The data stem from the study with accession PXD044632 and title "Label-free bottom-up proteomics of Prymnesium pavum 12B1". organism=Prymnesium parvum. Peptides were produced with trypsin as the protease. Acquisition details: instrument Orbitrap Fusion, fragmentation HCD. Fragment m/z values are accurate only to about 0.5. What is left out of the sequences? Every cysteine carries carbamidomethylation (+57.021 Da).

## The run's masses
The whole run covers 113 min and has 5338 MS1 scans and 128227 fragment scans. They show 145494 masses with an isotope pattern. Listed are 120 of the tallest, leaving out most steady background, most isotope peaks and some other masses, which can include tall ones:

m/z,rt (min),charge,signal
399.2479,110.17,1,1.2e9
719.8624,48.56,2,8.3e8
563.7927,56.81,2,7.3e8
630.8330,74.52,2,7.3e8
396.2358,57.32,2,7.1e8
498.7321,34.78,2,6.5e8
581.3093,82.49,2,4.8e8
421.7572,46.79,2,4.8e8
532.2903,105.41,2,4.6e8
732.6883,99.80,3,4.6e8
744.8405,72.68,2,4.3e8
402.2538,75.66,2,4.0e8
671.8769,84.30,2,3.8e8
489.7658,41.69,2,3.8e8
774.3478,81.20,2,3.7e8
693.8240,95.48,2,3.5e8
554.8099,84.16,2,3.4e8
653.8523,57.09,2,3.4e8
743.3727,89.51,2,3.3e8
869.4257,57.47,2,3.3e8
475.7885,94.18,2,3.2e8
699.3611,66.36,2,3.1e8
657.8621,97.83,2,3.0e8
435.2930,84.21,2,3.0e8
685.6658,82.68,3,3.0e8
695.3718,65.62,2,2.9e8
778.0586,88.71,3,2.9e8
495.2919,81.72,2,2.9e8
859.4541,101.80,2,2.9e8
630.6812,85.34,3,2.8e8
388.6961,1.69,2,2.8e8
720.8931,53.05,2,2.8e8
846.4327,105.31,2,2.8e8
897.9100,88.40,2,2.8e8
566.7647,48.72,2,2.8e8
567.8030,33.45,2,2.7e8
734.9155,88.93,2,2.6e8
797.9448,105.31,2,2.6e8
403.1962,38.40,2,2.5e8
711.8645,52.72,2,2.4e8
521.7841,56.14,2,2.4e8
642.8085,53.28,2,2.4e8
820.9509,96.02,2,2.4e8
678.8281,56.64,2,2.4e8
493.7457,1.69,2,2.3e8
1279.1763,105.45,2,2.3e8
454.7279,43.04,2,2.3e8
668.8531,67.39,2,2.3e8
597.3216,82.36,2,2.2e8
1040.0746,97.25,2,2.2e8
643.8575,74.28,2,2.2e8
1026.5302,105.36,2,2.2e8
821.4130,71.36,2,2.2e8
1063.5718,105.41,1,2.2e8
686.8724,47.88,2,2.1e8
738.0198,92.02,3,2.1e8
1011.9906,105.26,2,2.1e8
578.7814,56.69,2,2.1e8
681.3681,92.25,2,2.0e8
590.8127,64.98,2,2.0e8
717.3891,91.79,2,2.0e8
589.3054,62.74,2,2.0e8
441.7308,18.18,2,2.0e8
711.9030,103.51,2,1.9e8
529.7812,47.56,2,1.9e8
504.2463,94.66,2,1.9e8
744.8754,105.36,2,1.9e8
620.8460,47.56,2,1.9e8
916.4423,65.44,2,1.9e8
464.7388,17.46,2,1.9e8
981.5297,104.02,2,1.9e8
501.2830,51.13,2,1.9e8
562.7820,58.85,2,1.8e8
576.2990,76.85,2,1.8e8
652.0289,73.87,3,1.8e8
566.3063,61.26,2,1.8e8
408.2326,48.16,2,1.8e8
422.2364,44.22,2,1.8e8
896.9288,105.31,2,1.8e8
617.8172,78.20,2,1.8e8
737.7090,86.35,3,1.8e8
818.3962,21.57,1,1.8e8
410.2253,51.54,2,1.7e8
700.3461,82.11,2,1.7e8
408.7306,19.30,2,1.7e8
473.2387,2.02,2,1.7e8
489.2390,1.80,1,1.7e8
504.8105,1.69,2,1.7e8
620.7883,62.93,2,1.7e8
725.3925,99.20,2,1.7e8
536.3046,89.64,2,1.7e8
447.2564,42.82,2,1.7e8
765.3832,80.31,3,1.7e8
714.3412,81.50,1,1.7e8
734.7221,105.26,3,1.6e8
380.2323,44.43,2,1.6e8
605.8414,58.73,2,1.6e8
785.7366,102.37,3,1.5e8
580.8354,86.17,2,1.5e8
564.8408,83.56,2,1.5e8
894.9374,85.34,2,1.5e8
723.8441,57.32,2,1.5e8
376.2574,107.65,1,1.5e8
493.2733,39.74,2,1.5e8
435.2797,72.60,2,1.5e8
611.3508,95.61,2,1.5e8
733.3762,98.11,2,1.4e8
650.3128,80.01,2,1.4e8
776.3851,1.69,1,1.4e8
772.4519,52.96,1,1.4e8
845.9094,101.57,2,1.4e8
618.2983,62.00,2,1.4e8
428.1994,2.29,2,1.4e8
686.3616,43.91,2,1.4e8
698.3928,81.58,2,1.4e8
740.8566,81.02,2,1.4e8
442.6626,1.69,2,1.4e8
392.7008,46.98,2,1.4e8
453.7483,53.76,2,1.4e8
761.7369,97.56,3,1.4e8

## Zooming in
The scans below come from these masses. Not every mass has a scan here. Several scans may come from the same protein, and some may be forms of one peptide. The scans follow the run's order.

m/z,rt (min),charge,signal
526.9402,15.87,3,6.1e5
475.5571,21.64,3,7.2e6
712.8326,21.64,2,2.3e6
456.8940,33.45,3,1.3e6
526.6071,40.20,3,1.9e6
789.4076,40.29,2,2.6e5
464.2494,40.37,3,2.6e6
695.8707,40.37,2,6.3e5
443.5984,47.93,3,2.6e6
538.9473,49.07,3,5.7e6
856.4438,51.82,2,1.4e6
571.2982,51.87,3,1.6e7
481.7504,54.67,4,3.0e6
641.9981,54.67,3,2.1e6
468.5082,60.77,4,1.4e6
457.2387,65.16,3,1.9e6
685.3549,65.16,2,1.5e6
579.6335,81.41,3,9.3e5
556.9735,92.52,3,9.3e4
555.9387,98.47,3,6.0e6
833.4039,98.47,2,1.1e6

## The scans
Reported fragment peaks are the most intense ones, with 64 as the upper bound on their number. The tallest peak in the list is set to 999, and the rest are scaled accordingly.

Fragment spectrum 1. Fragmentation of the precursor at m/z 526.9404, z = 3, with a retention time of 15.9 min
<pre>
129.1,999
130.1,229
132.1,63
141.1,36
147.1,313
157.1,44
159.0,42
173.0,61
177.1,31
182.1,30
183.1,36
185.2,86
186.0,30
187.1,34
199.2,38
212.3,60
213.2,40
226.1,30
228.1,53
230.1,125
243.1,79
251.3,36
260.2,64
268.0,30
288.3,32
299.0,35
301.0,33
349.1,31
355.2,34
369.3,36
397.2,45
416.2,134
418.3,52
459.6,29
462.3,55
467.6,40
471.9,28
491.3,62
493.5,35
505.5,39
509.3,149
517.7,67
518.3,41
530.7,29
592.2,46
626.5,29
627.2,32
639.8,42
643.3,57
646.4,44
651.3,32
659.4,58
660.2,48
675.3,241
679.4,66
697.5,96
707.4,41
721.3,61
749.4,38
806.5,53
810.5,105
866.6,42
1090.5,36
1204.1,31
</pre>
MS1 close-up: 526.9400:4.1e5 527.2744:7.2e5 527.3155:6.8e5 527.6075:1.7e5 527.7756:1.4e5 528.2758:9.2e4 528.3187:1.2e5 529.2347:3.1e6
Assigned peaks: 147.1 = y1, 260.2 = y2, 187.1 = y3^2+, 659.4 = y6, 806.5 = y7, 467.6 = y8^2+, 639.8 = y11^2+, 675.3 = y12^2+, 230.1 = b2, 416.2 = b4, 129.1 = y1-H2O, 243.1 = y2-NH3, 627.2 = b6-H2O
Top candidate: TKADNDKM[Oxidation]TNALIK
Confidence in the match: secure, 99%
Source protein: Elongation factor G, mitochondrial (AB1Y20_018952, A0AB34JSS2)

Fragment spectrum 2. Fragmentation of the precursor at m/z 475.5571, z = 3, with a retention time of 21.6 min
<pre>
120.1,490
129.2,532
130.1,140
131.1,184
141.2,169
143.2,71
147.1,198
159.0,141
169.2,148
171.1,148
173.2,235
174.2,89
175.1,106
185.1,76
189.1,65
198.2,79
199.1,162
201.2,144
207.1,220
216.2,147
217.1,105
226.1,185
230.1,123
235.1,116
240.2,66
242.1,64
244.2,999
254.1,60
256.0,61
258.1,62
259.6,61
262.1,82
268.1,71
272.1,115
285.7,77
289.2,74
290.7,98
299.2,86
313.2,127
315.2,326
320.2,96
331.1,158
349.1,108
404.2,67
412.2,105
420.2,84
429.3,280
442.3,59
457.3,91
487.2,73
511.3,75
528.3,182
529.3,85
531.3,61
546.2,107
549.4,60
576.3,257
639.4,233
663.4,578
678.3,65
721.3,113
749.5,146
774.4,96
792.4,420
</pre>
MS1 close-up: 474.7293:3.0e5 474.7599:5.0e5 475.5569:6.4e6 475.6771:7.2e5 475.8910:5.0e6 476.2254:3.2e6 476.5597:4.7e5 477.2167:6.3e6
Assigned peaks: 147.1 = y1, 244.2 = y2, 315.2 = y3, 429.3 = y4, 576.3 = y5, 663.4 = y6, 792.4 = y7, 216.2 = b2, 331.1 = b3, 546.2 = b5, 129.2 = y1-H2O, 226.1 = y2-H2O, 412.2 = y4-NH3, 774.4 = y7-H2O, 198.2 = b2-H2O, 199.1 = b2-NH3, 313.2 = b3-H2O, 120.1 = F immonium
Top candidate: SKDNTSESFNAPK
Confidence in the match: secure, 99%
Source protein: TolA protein (AB1Y20_022937, A0AB34JES2)

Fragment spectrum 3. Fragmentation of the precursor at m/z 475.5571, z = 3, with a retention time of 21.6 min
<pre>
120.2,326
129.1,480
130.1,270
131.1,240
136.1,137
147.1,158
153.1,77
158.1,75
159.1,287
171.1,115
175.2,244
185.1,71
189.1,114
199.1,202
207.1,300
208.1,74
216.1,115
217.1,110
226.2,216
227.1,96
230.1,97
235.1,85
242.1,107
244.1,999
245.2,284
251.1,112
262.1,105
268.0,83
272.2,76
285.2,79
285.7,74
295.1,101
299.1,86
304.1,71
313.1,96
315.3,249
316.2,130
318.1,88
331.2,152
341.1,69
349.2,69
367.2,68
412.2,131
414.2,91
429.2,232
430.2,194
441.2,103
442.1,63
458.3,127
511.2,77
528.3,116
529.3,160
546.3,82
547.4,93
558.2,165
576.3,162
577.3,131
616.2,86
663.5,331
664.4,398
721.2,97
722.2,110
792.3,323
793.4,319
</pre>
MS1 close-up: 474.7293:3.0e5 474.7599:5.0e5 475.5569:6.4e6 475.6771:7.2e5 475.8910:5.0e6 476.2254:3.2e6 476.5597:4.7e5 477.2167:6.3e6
Same precursor as scan 2 and at about the same time. The peaks in common include that scan's b5, y1, y2, y3, y4, y5, y6 and y7.
Assigned peaks: 147.1 = y1, 244.1 = y2, 315.3 = y3, 158.1 = y3^2+, 429.2 = y4, 576.3 = y5, 663.5 = y6, 792.3 = y7, 216.1 = b2, 331.2 = b3, 546.3 = b5, 129.1 = y1-H2O, 226.2 = y2-H2O, 412.2 = y4-NH3, 199.1 = b2-NH3, 313.1 = b3-H2O, 529.3 = b5-NH3, 120.2 = F immonium
Top candidate: SKDNTSESFNAPK
Confidence in the match: secure, 99%
Source protein: TolA protein (AB1Y20_022937, A0AB34JES2)

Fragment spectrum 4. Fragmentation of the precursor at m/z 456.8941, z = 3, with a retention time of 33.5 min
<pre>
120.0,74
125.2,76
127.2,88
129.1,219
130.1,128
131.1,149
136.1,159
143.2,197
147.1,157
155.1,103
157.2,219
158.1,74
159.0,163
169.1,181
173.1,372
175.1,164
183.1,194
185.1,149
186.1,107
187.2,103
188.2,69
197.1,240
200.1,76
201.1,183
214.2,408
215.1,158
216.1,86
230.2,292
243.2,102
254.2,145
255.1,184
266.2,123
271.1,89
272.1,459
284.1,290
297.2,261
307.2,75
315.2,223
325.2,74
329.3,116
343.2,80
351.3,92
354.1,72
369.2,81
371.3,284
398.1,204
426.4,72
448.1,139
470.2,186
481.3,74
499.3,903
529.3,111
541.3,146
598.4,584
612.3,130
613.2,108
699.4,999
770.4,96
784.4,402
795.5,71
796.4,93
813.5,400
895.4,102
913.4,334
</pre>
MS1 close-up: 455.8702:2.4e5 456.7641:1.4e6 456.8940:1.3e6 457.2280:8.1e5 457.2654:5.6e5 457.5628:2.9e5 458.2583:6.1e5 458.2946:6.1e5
Assigned peaks: 147.1 = y1, 284.1 = y2, 470.2 = y4, 541.3 = y5, 612.3 = y6, 307.2 = y6^2+, 784.4 = y8, 913.4 = y9, 201.1 = b2, 272.1 = b3, 343.2 = b4, 129.1 = y1-H2O, 895.4 = y9-H2O, 183.1 = b2-H2O, 254.2 = b3-H2O, 325.2 = b4-H2O, 173.1 = a2, 315.2 = a4
Top candidate: LSAALEGDAAGEHK
Confidence in the match: secure, 99%
Source protein: Uncharacterized protein (AB1Y20_019231, A0AB34JTI3)

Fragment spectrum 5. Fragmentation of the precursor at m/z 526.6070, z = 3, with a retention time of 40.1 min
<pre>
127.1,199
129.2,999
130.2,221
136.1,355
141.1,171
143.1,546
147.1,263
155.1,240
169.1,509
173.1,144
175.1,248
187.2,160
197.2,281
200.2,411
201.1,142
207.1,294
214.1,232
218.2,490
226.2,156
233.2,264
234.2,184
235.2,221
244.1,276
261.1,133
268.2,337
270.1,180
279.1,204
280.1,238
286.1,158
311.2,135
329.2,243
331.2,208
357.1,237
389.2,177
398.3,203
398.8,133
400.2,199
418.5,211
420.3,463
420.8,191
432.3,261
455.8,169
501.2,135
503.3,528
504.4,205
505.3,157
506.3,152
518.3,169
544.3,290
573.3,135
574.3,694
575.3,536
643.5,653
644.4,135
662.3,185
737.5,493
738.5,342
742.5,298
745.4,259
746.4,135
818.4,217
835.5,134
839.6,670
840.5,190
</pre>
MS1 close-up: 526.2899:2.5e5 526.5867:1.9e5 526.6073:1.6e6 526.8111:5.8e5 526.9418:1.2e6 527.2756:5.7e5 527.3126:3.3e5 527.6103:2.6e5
Assigned peaks: 147.1 = y1, 218.2 = y2, 331.2 = y3, 432.3 = y4, 503.3 = y5, 574.3 = y6, 737.5 = y7, 200.2 = b2, 329.2 = b3, 400.2 = b4, 501.2 = b5, 129.2 = y1-H2O, 311.2 = b3-H2O, 544.3 = a6, 136.1 = Y immonium, 504.4 = y5 isotope
Top candidate: AKEATADGPYAATLAK
Confidence in the match: secure, 99%
Source protein: 60S ribosomal protein L13a (AB1Y20_004092, A0AB34J6X0)

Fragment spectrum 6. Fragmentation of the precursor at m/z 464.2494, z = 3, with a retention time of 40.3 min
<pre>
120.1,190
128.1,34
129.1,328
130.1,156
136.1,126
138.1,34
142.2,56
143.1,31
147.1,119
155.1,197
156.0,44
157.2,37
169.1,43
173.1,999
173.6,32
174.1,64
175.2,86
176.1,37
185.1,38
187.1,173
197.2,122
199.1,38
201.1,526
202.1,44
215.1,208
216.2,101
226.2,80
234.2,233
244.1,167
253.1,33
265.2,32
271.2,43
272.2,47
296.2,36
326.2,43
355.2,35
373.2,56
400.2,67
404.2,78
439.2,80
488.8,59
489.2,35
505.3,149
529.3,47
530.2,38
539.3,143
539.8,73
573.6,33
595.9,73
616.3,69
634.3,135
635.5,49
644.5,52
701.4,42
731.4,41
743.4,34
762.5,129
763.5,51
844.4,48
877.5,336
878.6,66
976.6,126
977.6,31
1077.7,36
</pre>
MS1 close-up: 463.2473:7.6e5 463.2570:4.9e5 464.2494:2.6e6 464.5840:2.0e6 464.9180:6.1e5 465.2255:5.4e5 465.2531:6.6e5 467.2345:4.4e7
Assigned peaks: 147.1 = y1, 234.2 = y2, 505.3 = y5, 634.3 = y6, 762.5 = y7, 877.5 = y8, 439.2 = y8^2+, 976.6 = y9, 488.8 = y9^2+, 1077.7 = y10, 539.3 = y10^2+, 595.9 = y11^2+, 201.1 = b2, 129.1 = y1-H2O, 616.3 = y6-H2O, 296.2 = b3-H2O, 173.1 = a2, 635.5 = y6 isotope, 763.5 = y7 isotope, 878.6 = y8 isotope, 977.6 = y9 isotope
Top candidate: AEITVDKETGLSK
Confidence in the match: secure, 99%
Source protein: Uncharacterized protein (AB1Y20_019231, A0AB34JTI3)

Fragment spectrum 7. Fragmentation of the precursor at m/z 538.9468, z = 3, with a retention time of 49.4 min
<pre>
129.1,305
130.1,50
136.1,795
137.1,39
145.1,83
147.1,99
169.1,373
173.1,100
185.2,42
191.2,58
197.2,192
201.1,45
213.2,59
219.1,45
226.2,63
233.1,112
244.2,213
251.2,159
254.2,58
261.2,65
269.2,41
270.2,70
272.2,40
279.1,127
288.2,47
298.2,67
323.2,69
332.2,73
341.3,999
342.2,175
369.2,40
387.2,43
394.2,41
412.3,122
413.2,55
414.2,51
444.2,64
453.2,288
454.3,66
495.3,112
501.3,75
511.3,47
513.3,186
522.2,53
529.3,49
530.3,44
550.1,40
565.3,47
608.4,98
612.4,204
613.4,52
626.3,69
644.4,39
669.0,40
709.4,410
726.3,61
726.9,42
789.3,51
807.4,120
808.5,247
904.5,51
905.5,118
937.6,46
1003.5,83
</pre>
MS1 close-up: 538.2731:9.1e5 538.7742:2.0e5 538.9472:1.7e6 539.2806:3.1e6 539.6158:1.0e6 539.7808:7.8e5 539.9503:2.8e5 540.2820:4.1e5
Assigned peaks: 147.1 = y1, 244.2 = y2, 341.3 = y3, 412.3 = y4, 513.3 = y5, 612.4 = y6, 808.5 = y8, 937.6 = y9, 669.0 = y13^2+, 279.1 = b2, 394.2 = b3, 807.4 = b7, 904.5 = b8, 1003.5 = b9, 129.1 = y1-H2O, 495.3 = y5-H2O, 789.3 = b7-H2O, 251.2 = a2, 522.2 = a5, 136.1 = Y immonium, 613.4 = y6 isotope
Top candidate: YDDGVKEPVVTAPPK
Confidence in the match: secure, 99%
Source protein: TolA protein (AB1Y20_022937, A0AB34JES2)

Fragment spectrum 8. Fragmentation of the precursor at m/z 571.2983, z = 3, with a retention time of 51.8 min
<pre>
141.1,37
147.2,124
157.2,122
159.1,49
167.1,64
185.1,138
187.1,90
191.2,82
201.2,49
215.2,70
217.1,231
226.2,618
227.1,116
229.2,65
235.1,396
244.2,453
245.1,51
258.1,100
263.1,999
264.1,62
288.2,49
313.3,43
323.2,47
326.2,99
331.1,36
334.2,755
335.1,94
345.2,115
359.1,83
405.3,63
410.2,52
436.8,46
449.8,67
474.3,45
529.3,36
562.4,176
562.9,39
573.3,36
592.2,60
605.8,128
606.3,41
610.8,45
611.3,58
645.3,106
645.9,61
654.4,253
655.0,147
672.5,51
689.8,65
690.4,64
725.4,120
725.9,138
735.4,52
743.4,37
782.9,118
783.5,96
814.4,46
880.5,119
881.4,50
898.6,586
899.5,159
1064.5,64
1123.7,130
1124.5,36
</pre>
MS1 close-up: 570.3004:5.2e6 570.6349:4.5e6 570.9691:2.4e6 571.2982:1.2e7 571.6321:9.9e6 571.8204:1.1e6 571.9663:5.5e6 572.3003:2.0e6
Assigned peaks: 147.2 = y1, 244.2 = y2, 345.2 = y3, 474.3 = y4, 573.3 = y5, 672.5 = y6, 898.6 = y8, 449.8 = y8^2+, 1123.7 = y10, 562.4 = y10^2+, 605.8 = y11^2+, 689.8 = y13^2+, 725.4 = y14^2+, 782.9 = y15^2+, 263.1 = b2, 334.2 = b3, 405.3 = b4, 814.4 = b8, 226.2 = y2-H2O, 880.5 = y8-H2O, 610.8 = b12-H2O^2+, 235.1 = a2, 654.4 = y12^2+ or y6-H2O, 783.5 = b15^2+ or y7-H2O, 881.4 = y8-H2O isotope, 899.5 = y8 isotope, 1124.5 = y10 isotope
Top candidate: FDAAPSPKPEVVETPK
Confidence in the match: secure, 99%
Source protein: TolA protein (AB1Y20_022937, A0AB34JES2)

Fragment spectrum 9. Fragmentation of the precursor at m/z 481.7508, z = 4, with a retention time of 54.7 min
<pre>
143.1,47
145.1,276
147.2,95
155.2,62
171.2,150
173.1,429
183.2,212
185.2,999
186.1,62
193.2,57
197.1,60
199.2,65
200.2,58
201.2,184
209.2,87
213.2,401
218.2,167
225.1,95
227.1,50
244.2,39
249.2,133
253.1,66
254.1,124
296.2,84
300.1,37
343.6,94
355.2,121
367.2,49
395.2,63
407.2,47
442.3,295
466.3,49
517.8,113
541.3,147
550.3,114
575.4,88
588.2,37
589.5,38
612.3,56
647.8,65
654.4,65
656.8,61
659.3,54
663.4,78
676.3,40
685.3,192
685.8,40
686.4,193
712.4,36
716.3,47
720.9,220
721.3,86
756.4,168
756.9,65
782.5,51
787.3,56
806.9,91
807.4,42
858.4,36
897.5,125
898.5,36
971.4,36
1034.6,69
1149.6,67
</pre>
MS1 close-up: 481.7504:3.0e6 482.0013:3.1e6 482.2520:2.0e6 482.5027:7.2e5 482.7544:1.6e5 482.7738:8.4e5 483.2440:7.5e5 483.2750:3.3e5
Assigned peaks: 147.2 = y1, 218.2 = y2, 355.2 = y3, 442.3 = y4, 541.3 = y5, 654.4 = y6, 782.5 = y7, 897.5 = y8, 1034.6 = y9, 517.8 = y9^2+, 1149.6 = y10, 575.4 = y10^2+, 656.8 = y11^2+, 685.3 = y12^2+, 720.9 = y13^2+, 756.4 = y14^2+, 806.9 = y15^2+, 213.2 = b2, 612.3 = b7, 201.2 = y2-NH3, 647.8 = y11-H2O^2+, 395.2 = b4-H2O, 466.3 = b5-H2O, 185.2 = a2, 898.5 = y8 isotope
Top candidate: LVVTAAGYDHDQLVSHAK
Confidence in the match: secure, 99%
Source protein: Mitochondrial-processing peptidase subunit alpha (AB1Y20_007074, A0AB34J273)

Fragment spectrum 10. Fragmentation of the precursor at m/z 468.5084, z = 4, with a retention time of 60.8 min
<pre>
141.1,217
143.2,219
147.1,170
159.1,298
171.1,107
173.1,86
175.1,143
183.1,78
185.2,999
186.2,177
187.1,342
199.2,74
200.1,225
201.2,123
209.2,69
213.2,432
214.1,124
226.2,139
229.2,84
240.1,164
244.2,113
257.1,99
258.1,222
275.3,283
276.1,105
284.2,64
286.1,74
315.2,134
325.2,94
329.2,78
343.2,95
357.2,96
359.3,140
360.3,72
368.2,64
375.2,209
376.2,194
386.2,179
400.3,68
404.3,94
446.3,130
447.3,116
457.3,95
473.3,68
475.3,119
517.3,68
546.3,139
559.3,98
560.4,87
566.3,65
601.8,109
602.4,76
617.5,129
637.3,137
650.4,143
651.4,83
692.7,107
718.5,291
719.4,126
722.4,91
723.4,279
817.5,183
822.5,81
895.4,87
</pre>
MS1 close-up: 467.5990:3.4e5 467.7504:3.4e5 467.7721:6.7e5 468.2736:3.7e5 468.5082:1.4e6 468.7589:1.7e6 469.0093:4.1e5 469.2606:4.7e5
Assigned peaks: 147.1 = y1, 275.3 = y2, 404.3 = y3, 475.3 = y4, 546.3 = y5, 617.5 = y6, 718.5 = y7, 817.5 = y8, 473.3 = y9^2+, 566.3 = y11^2+, 601.8 = y12^2+, 637.3 = y13^2+, 213.2 = b2, 284.2 = b3, 457.3 = y4-H2O, 723.4 = b8-NH3, 185.2 = a2, 719.4 = y7 isotope
Top candidate: IVADAQAAADKVTAAAEKK
Confidence in the match: secure, 99%
Source protein: TolA protein (AB1Y20_022937, A0AB34JES2)

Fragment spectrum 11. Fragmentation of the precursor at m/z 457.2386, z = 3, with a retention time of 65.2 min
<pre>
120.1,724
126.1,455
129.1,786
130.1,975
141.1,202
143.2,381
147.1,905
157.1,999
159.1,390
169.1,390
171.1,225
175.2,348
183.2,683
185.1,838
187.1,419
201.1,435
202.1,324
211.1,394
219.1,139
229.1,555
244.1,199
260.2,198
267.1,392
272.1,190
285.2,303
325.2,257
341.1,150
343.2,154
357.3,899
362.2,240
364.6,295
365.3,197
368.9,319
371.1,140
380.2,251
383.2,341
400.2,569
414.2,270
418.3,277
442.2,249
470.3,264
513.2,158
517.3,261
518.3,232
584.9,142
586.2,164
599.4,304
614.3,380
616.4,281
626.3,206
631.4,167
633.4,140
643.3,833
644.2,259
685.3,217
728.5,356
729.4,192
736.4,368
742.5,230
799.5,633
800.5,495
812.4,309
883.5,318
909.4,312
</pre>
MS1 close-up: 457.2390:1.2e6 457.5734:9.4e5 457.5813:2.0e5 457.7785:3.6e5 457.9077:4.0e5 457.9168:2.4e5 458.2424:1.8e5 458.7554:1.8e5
Assigned peaks: 147.1 = y1, 260.2 = y2, 357.3 = y3, 470.3 = y4, 599.4 = y5, 736.4 = y6, 368.9 = y6^2+, 883.5 = y7, 584.9 = y10^2+, 129.1 = y1-H2O, 120.1 = F immonium
Top candidate: SNGEVFHELPIK
Confidence in the match: secure, 99%
Source protein: Eukaryotic translation initiation factor 3 subunit H (AB1Y20_008616, A0AB34IRS1)

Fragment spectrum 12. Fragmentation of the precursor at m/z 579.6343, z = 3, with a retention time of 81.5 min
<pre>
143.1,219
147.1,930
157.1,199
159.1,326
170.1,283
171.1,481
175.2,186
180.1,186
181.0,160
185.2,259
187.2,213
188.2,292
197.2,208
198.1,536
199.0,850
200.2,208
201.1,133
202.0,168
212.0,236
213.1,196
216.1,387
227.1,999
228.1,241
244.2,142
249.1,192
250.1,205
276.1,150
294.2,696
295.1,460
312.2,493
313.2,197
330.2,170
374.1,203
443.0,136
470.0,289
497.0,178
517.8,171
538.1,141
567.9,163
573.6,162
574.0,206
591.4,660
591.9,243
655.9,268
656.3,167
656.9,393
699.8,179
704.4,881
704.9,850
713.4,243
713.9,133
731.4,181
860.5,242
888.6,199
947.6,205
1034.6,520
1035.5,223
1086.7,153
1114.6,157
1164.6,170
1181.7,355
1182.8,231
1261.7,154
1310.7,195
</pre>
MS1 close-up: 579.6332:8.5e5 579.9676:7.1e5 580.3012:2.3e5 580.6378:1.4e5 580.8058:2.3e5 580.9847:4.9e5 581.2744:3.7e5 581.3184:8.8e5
Assigned peaks: 147.1 = y1, 294.2 = y2, 591.4 = y5, 860.5 = y7, 947.6 = y8, 1034.6 = y9, 517.8 = y9^2+, 1181.7 = y10, 1310.7 = y11, 655.9 = y11^2+, 704.4 = y12^2+, 470.0 = y12^3+, 216.1 = b2, 330.2 = b3, 198.1 = b2-H2O, 312.2 = b3-H2O, 538.1 = b5-H2O, 656.9 = b12-H2O^2+, 713.4 = b13-H2O^2+, 188.2 = a2, 1035.5 = y9 isotope, 1182.8 = y10 isotope
Top candidate: QSNPEFSSLRPSIFK
Confidence in the match: secure, 99%
Source protein: Uncharacterized protein (AB1Y20_018065, A0AB34JPV1)

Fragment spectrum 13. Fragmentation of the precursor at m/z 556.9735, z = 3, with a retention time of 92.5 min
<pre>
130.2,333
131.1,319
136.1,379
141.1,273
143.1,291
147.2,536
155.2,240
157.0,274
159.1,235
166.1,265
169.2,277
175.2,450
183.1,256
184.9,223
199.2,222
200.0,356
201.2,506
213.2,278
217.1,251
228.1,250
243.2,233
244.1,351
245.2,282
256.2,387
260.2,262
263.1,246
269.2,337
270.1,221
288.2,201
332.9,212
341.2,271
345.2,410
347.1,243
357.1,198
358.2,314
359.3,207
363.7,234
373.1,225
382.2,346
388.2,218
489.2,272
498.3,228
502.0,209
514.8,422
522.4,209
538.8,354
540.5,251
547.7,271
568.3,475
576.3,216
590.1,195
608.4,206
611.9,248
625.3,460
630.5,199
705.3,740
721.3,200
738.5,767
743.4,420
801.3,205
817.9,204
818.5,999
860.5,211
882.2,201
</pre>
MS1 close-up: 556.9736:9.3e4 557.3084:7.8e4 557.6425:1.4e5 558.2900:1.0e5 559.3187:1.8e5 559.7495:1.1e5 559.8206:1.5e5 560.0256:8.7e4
Assigned peaks: 147.2 = y1, 260.2 = y5^2+, 705.3 = y7, 818.5 = y8, 256.2 = b5^2+, 625.3 = b6, 738.5 = b7, 540.5 = b10^2+, 201.2 = a2, 608.4 = y12^2+ or b6-NH3, 721.3 = y14^2+ or b7-NH3
Top candidate: DLKPGNLLLDAEGSVK
Confidence in the match: secure, 99%
Source protein: [RNA-polymerase]-subunit kinase (AB1Y20_014555, A0AB34IDQ9)

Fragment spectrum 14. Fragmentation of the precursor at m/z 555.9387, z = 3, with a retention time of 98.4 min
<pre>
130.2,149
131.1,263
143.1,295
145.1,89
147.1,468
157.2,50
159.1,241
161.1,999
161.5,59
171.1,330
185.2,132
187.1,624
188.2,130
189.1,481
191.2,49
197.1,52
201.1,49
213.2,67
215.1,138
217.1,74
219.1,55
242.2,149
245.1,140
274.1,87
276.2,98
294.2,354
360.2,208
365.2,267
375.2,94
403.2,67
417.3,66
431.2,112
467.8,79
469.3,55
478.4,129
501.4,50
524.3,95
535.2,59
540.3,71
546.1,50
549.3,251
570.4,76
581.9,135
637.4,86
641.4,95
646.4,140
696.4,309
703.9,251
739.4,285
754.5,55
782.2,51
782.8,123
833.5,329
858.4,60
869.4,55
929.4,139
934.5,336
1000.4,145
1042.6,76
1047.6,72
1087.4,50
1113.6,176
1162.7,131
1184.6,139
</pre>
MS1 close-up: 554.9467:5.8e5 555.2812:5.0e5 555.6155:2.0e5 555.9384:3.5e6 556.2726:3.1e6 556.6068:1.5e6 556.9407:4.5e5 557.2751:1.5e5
Assigned peaks: 147.1 = y1, 294.2 = y2, 365.2 = y3, 478.4 = y4, 549.3 = y5, 696.4 = y6, 833.5 = y7, 934.5 = y8, 467.8 = y8^2+, 1047.6 = y9, 524.3 = y9^2+, 1162.7 = y10, 581.9 = y10^2+, 646.4 = y11^2+, 431.2 = y11^3+, 703.9 = y12^2+, 739.4 = y13^2+, 782.8 = y14^2+, 189.1 = b2, 375.2 = b4, 276.2 = y2-H2O, 637.4 = y11-H2O^2+, 171.1 = b2-H2O, 242.2 = b3-H2O, 161.1 = a2
Top candidate: TSADEDLTHFALAFK
Confidence in the match: secure, 99%
Source protein: Mitochondrial-processing peptidase subunit alpha (AB1Y20_007074, A0AB34J273)

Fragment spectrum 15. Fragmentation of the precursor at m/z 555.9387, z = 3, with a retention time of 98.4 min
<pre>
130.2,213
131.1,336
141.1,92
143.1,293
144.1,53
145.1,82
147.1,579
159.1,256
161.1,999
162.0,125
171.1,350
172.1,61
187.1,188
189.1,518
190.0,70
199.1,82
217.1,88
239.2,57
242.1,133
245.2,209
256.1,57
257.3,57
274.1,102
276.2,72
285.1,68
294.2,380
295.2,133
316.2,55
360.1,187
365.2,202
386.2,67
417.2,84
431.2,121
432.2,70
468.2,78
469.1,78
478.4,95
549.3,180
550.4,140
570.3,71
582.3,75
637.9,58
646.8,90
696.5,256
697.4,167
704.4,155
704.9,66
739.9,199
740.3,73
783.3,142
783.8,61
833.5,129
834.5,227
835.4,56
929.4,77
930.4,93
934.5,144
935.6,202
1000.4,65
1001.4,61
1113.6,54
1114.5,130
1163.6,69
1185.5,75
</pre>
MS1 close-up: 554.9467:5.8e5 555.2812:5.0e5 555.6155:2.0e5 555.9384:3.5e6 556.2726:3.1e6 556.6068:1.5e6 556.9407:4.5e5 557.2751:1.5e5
The same precursor as scan 14 and at about the same time. The peaks in common include that scan's y4, y5, y6, y7, y8, y11^2+, y11^3+ and y14^2+.
Assigned peaks: 147.1 = y1, 294.2 = y2, 365.2 = y3, 478.4 = y4, 549.3 = y5, 696.5 = y6, 833.5 = y7, 934.5 = y8, 646.8 = y11^2+, 431.2 = y11^3+, 739.9 = y13^2+, 783.3 = y14^2+, 189.1 = b2, 276.2 = y2-H2O, 171.1 = b2-H2O, 242.1 = b3-H2O, 161.1 = a2, 417.2 = y7^2+ or b8^2+
Top candidate: TSADEDLTHFALAFK
Confidence in the match: secure, 99%
Source protein: Mitochondrial-processing peptidase subunit alpha (AB1Y20_007074, A0AB34J273)

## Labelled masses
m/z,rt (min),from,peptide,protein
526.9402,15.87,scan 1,TKADNDKM[Oxidation]TNALIK,"Elongation factor G, mitochondrial (A0AB34JSS2)"
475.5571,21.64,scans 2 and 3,SKDNTSESFNAPK,TolA protein (A0AB34JES2)
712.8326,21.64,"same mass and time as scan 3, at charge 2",SKDNTSESFNAPK,TolA protein (A0AB34JES2)
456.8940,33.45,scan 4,LSAALEGDAAGEHK,Uncharacterized protein (A0AB34JTI3)
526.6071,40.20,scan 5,AKEATADGPYAATLAK,60S ribosomal protein L13a (A0AB34J6X0)
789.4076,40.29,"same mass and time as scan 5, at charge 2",AKEATADGPYAATLAK,60S ribosomal protein L13a (A0AB34J6X0)
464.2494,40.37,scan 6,AEITVDKETGLSK,Uncharacterized protein (A0AB34JTI3)
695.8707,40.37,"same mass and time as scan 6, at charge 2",AEITVDKETGLSK,Uncharacterized protein (A0AB34JTI3)
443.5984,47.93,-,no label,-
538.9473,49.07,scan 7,YDDGVKEPVVTAPPK,TolA protein (A0AB34JES2)
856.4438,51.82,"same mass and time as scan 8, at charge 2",FDAAPSPKPEVVETPK,TolA protein (A0AB34JES2)
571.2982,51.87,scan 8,FDAAPSPKPEVVETPK,TolA protein (A0AB34JES2)
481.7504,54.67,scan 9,LVVTAAGYDHDQLVSHAK,Mitochondrial-processing peptidase subunit alpha (A0AB34J273)
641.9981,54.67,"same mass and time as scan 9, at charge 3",LVVTAAGYDHDQLVSHAK,Mitochondrial-processing peptidase subunit alpha (A0AB34J273)
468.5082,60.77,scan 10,IVADAQAAADKVTAAAEKK,TolA protein (A0AB34JES2)
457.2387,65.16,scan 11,SNGEVFHELPIK,Eukaryotic translation initiation factor 3 subunit H (A0AB34IRS1)
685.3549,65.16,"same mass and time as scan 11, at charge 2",SNGEVFHELPIK,Eukaryotic translation initiation factor 3 subunit H (A0AB34IRS1)
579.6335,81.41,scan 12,QSNPEFSSLRPSIFK,Uncharacterized protein (A0AB34JPV1)
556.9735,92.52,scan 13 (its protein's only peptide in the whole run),DLKPGNLLLDAEGSVK,[RNA-polymerase]-subunit kinase (A0AB34IDQ9) (rests on one peptide)
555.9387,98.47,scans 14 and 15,TSADEDLTHFALAFK,Mitochondrial-processing peptidase subunit alpha (A0AB34J273)
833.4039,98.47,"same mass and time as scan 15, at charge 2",TSADEDLTHFALAFK,Mitochondrial-processing peptidase subunit alpha (A0AB34J273)

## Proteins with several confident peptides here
- Scans 2, 3, 7, 8 and 10: 4 peptides of TolA protein (AB1Y20_022937, A0AB34JES2). These scans cover residues 149-163, 280-292, 357-372 and 559-577 of its 613 residues.
- Scans 4 and 6: 2 peptides of Uncharacterized protein (AB1Y20_019231, A0AB34JTI3). These scans cover residues 41-54 and 382-394 of its 434 residues.
- Scans 9, 14 and 15: 2 peptides of Mitochondrial-processing peptidase subunit alpha (AB1Y20_007074, A0AB34J273). These scans cover residues 232-249 and 275-289 of its 475 residues.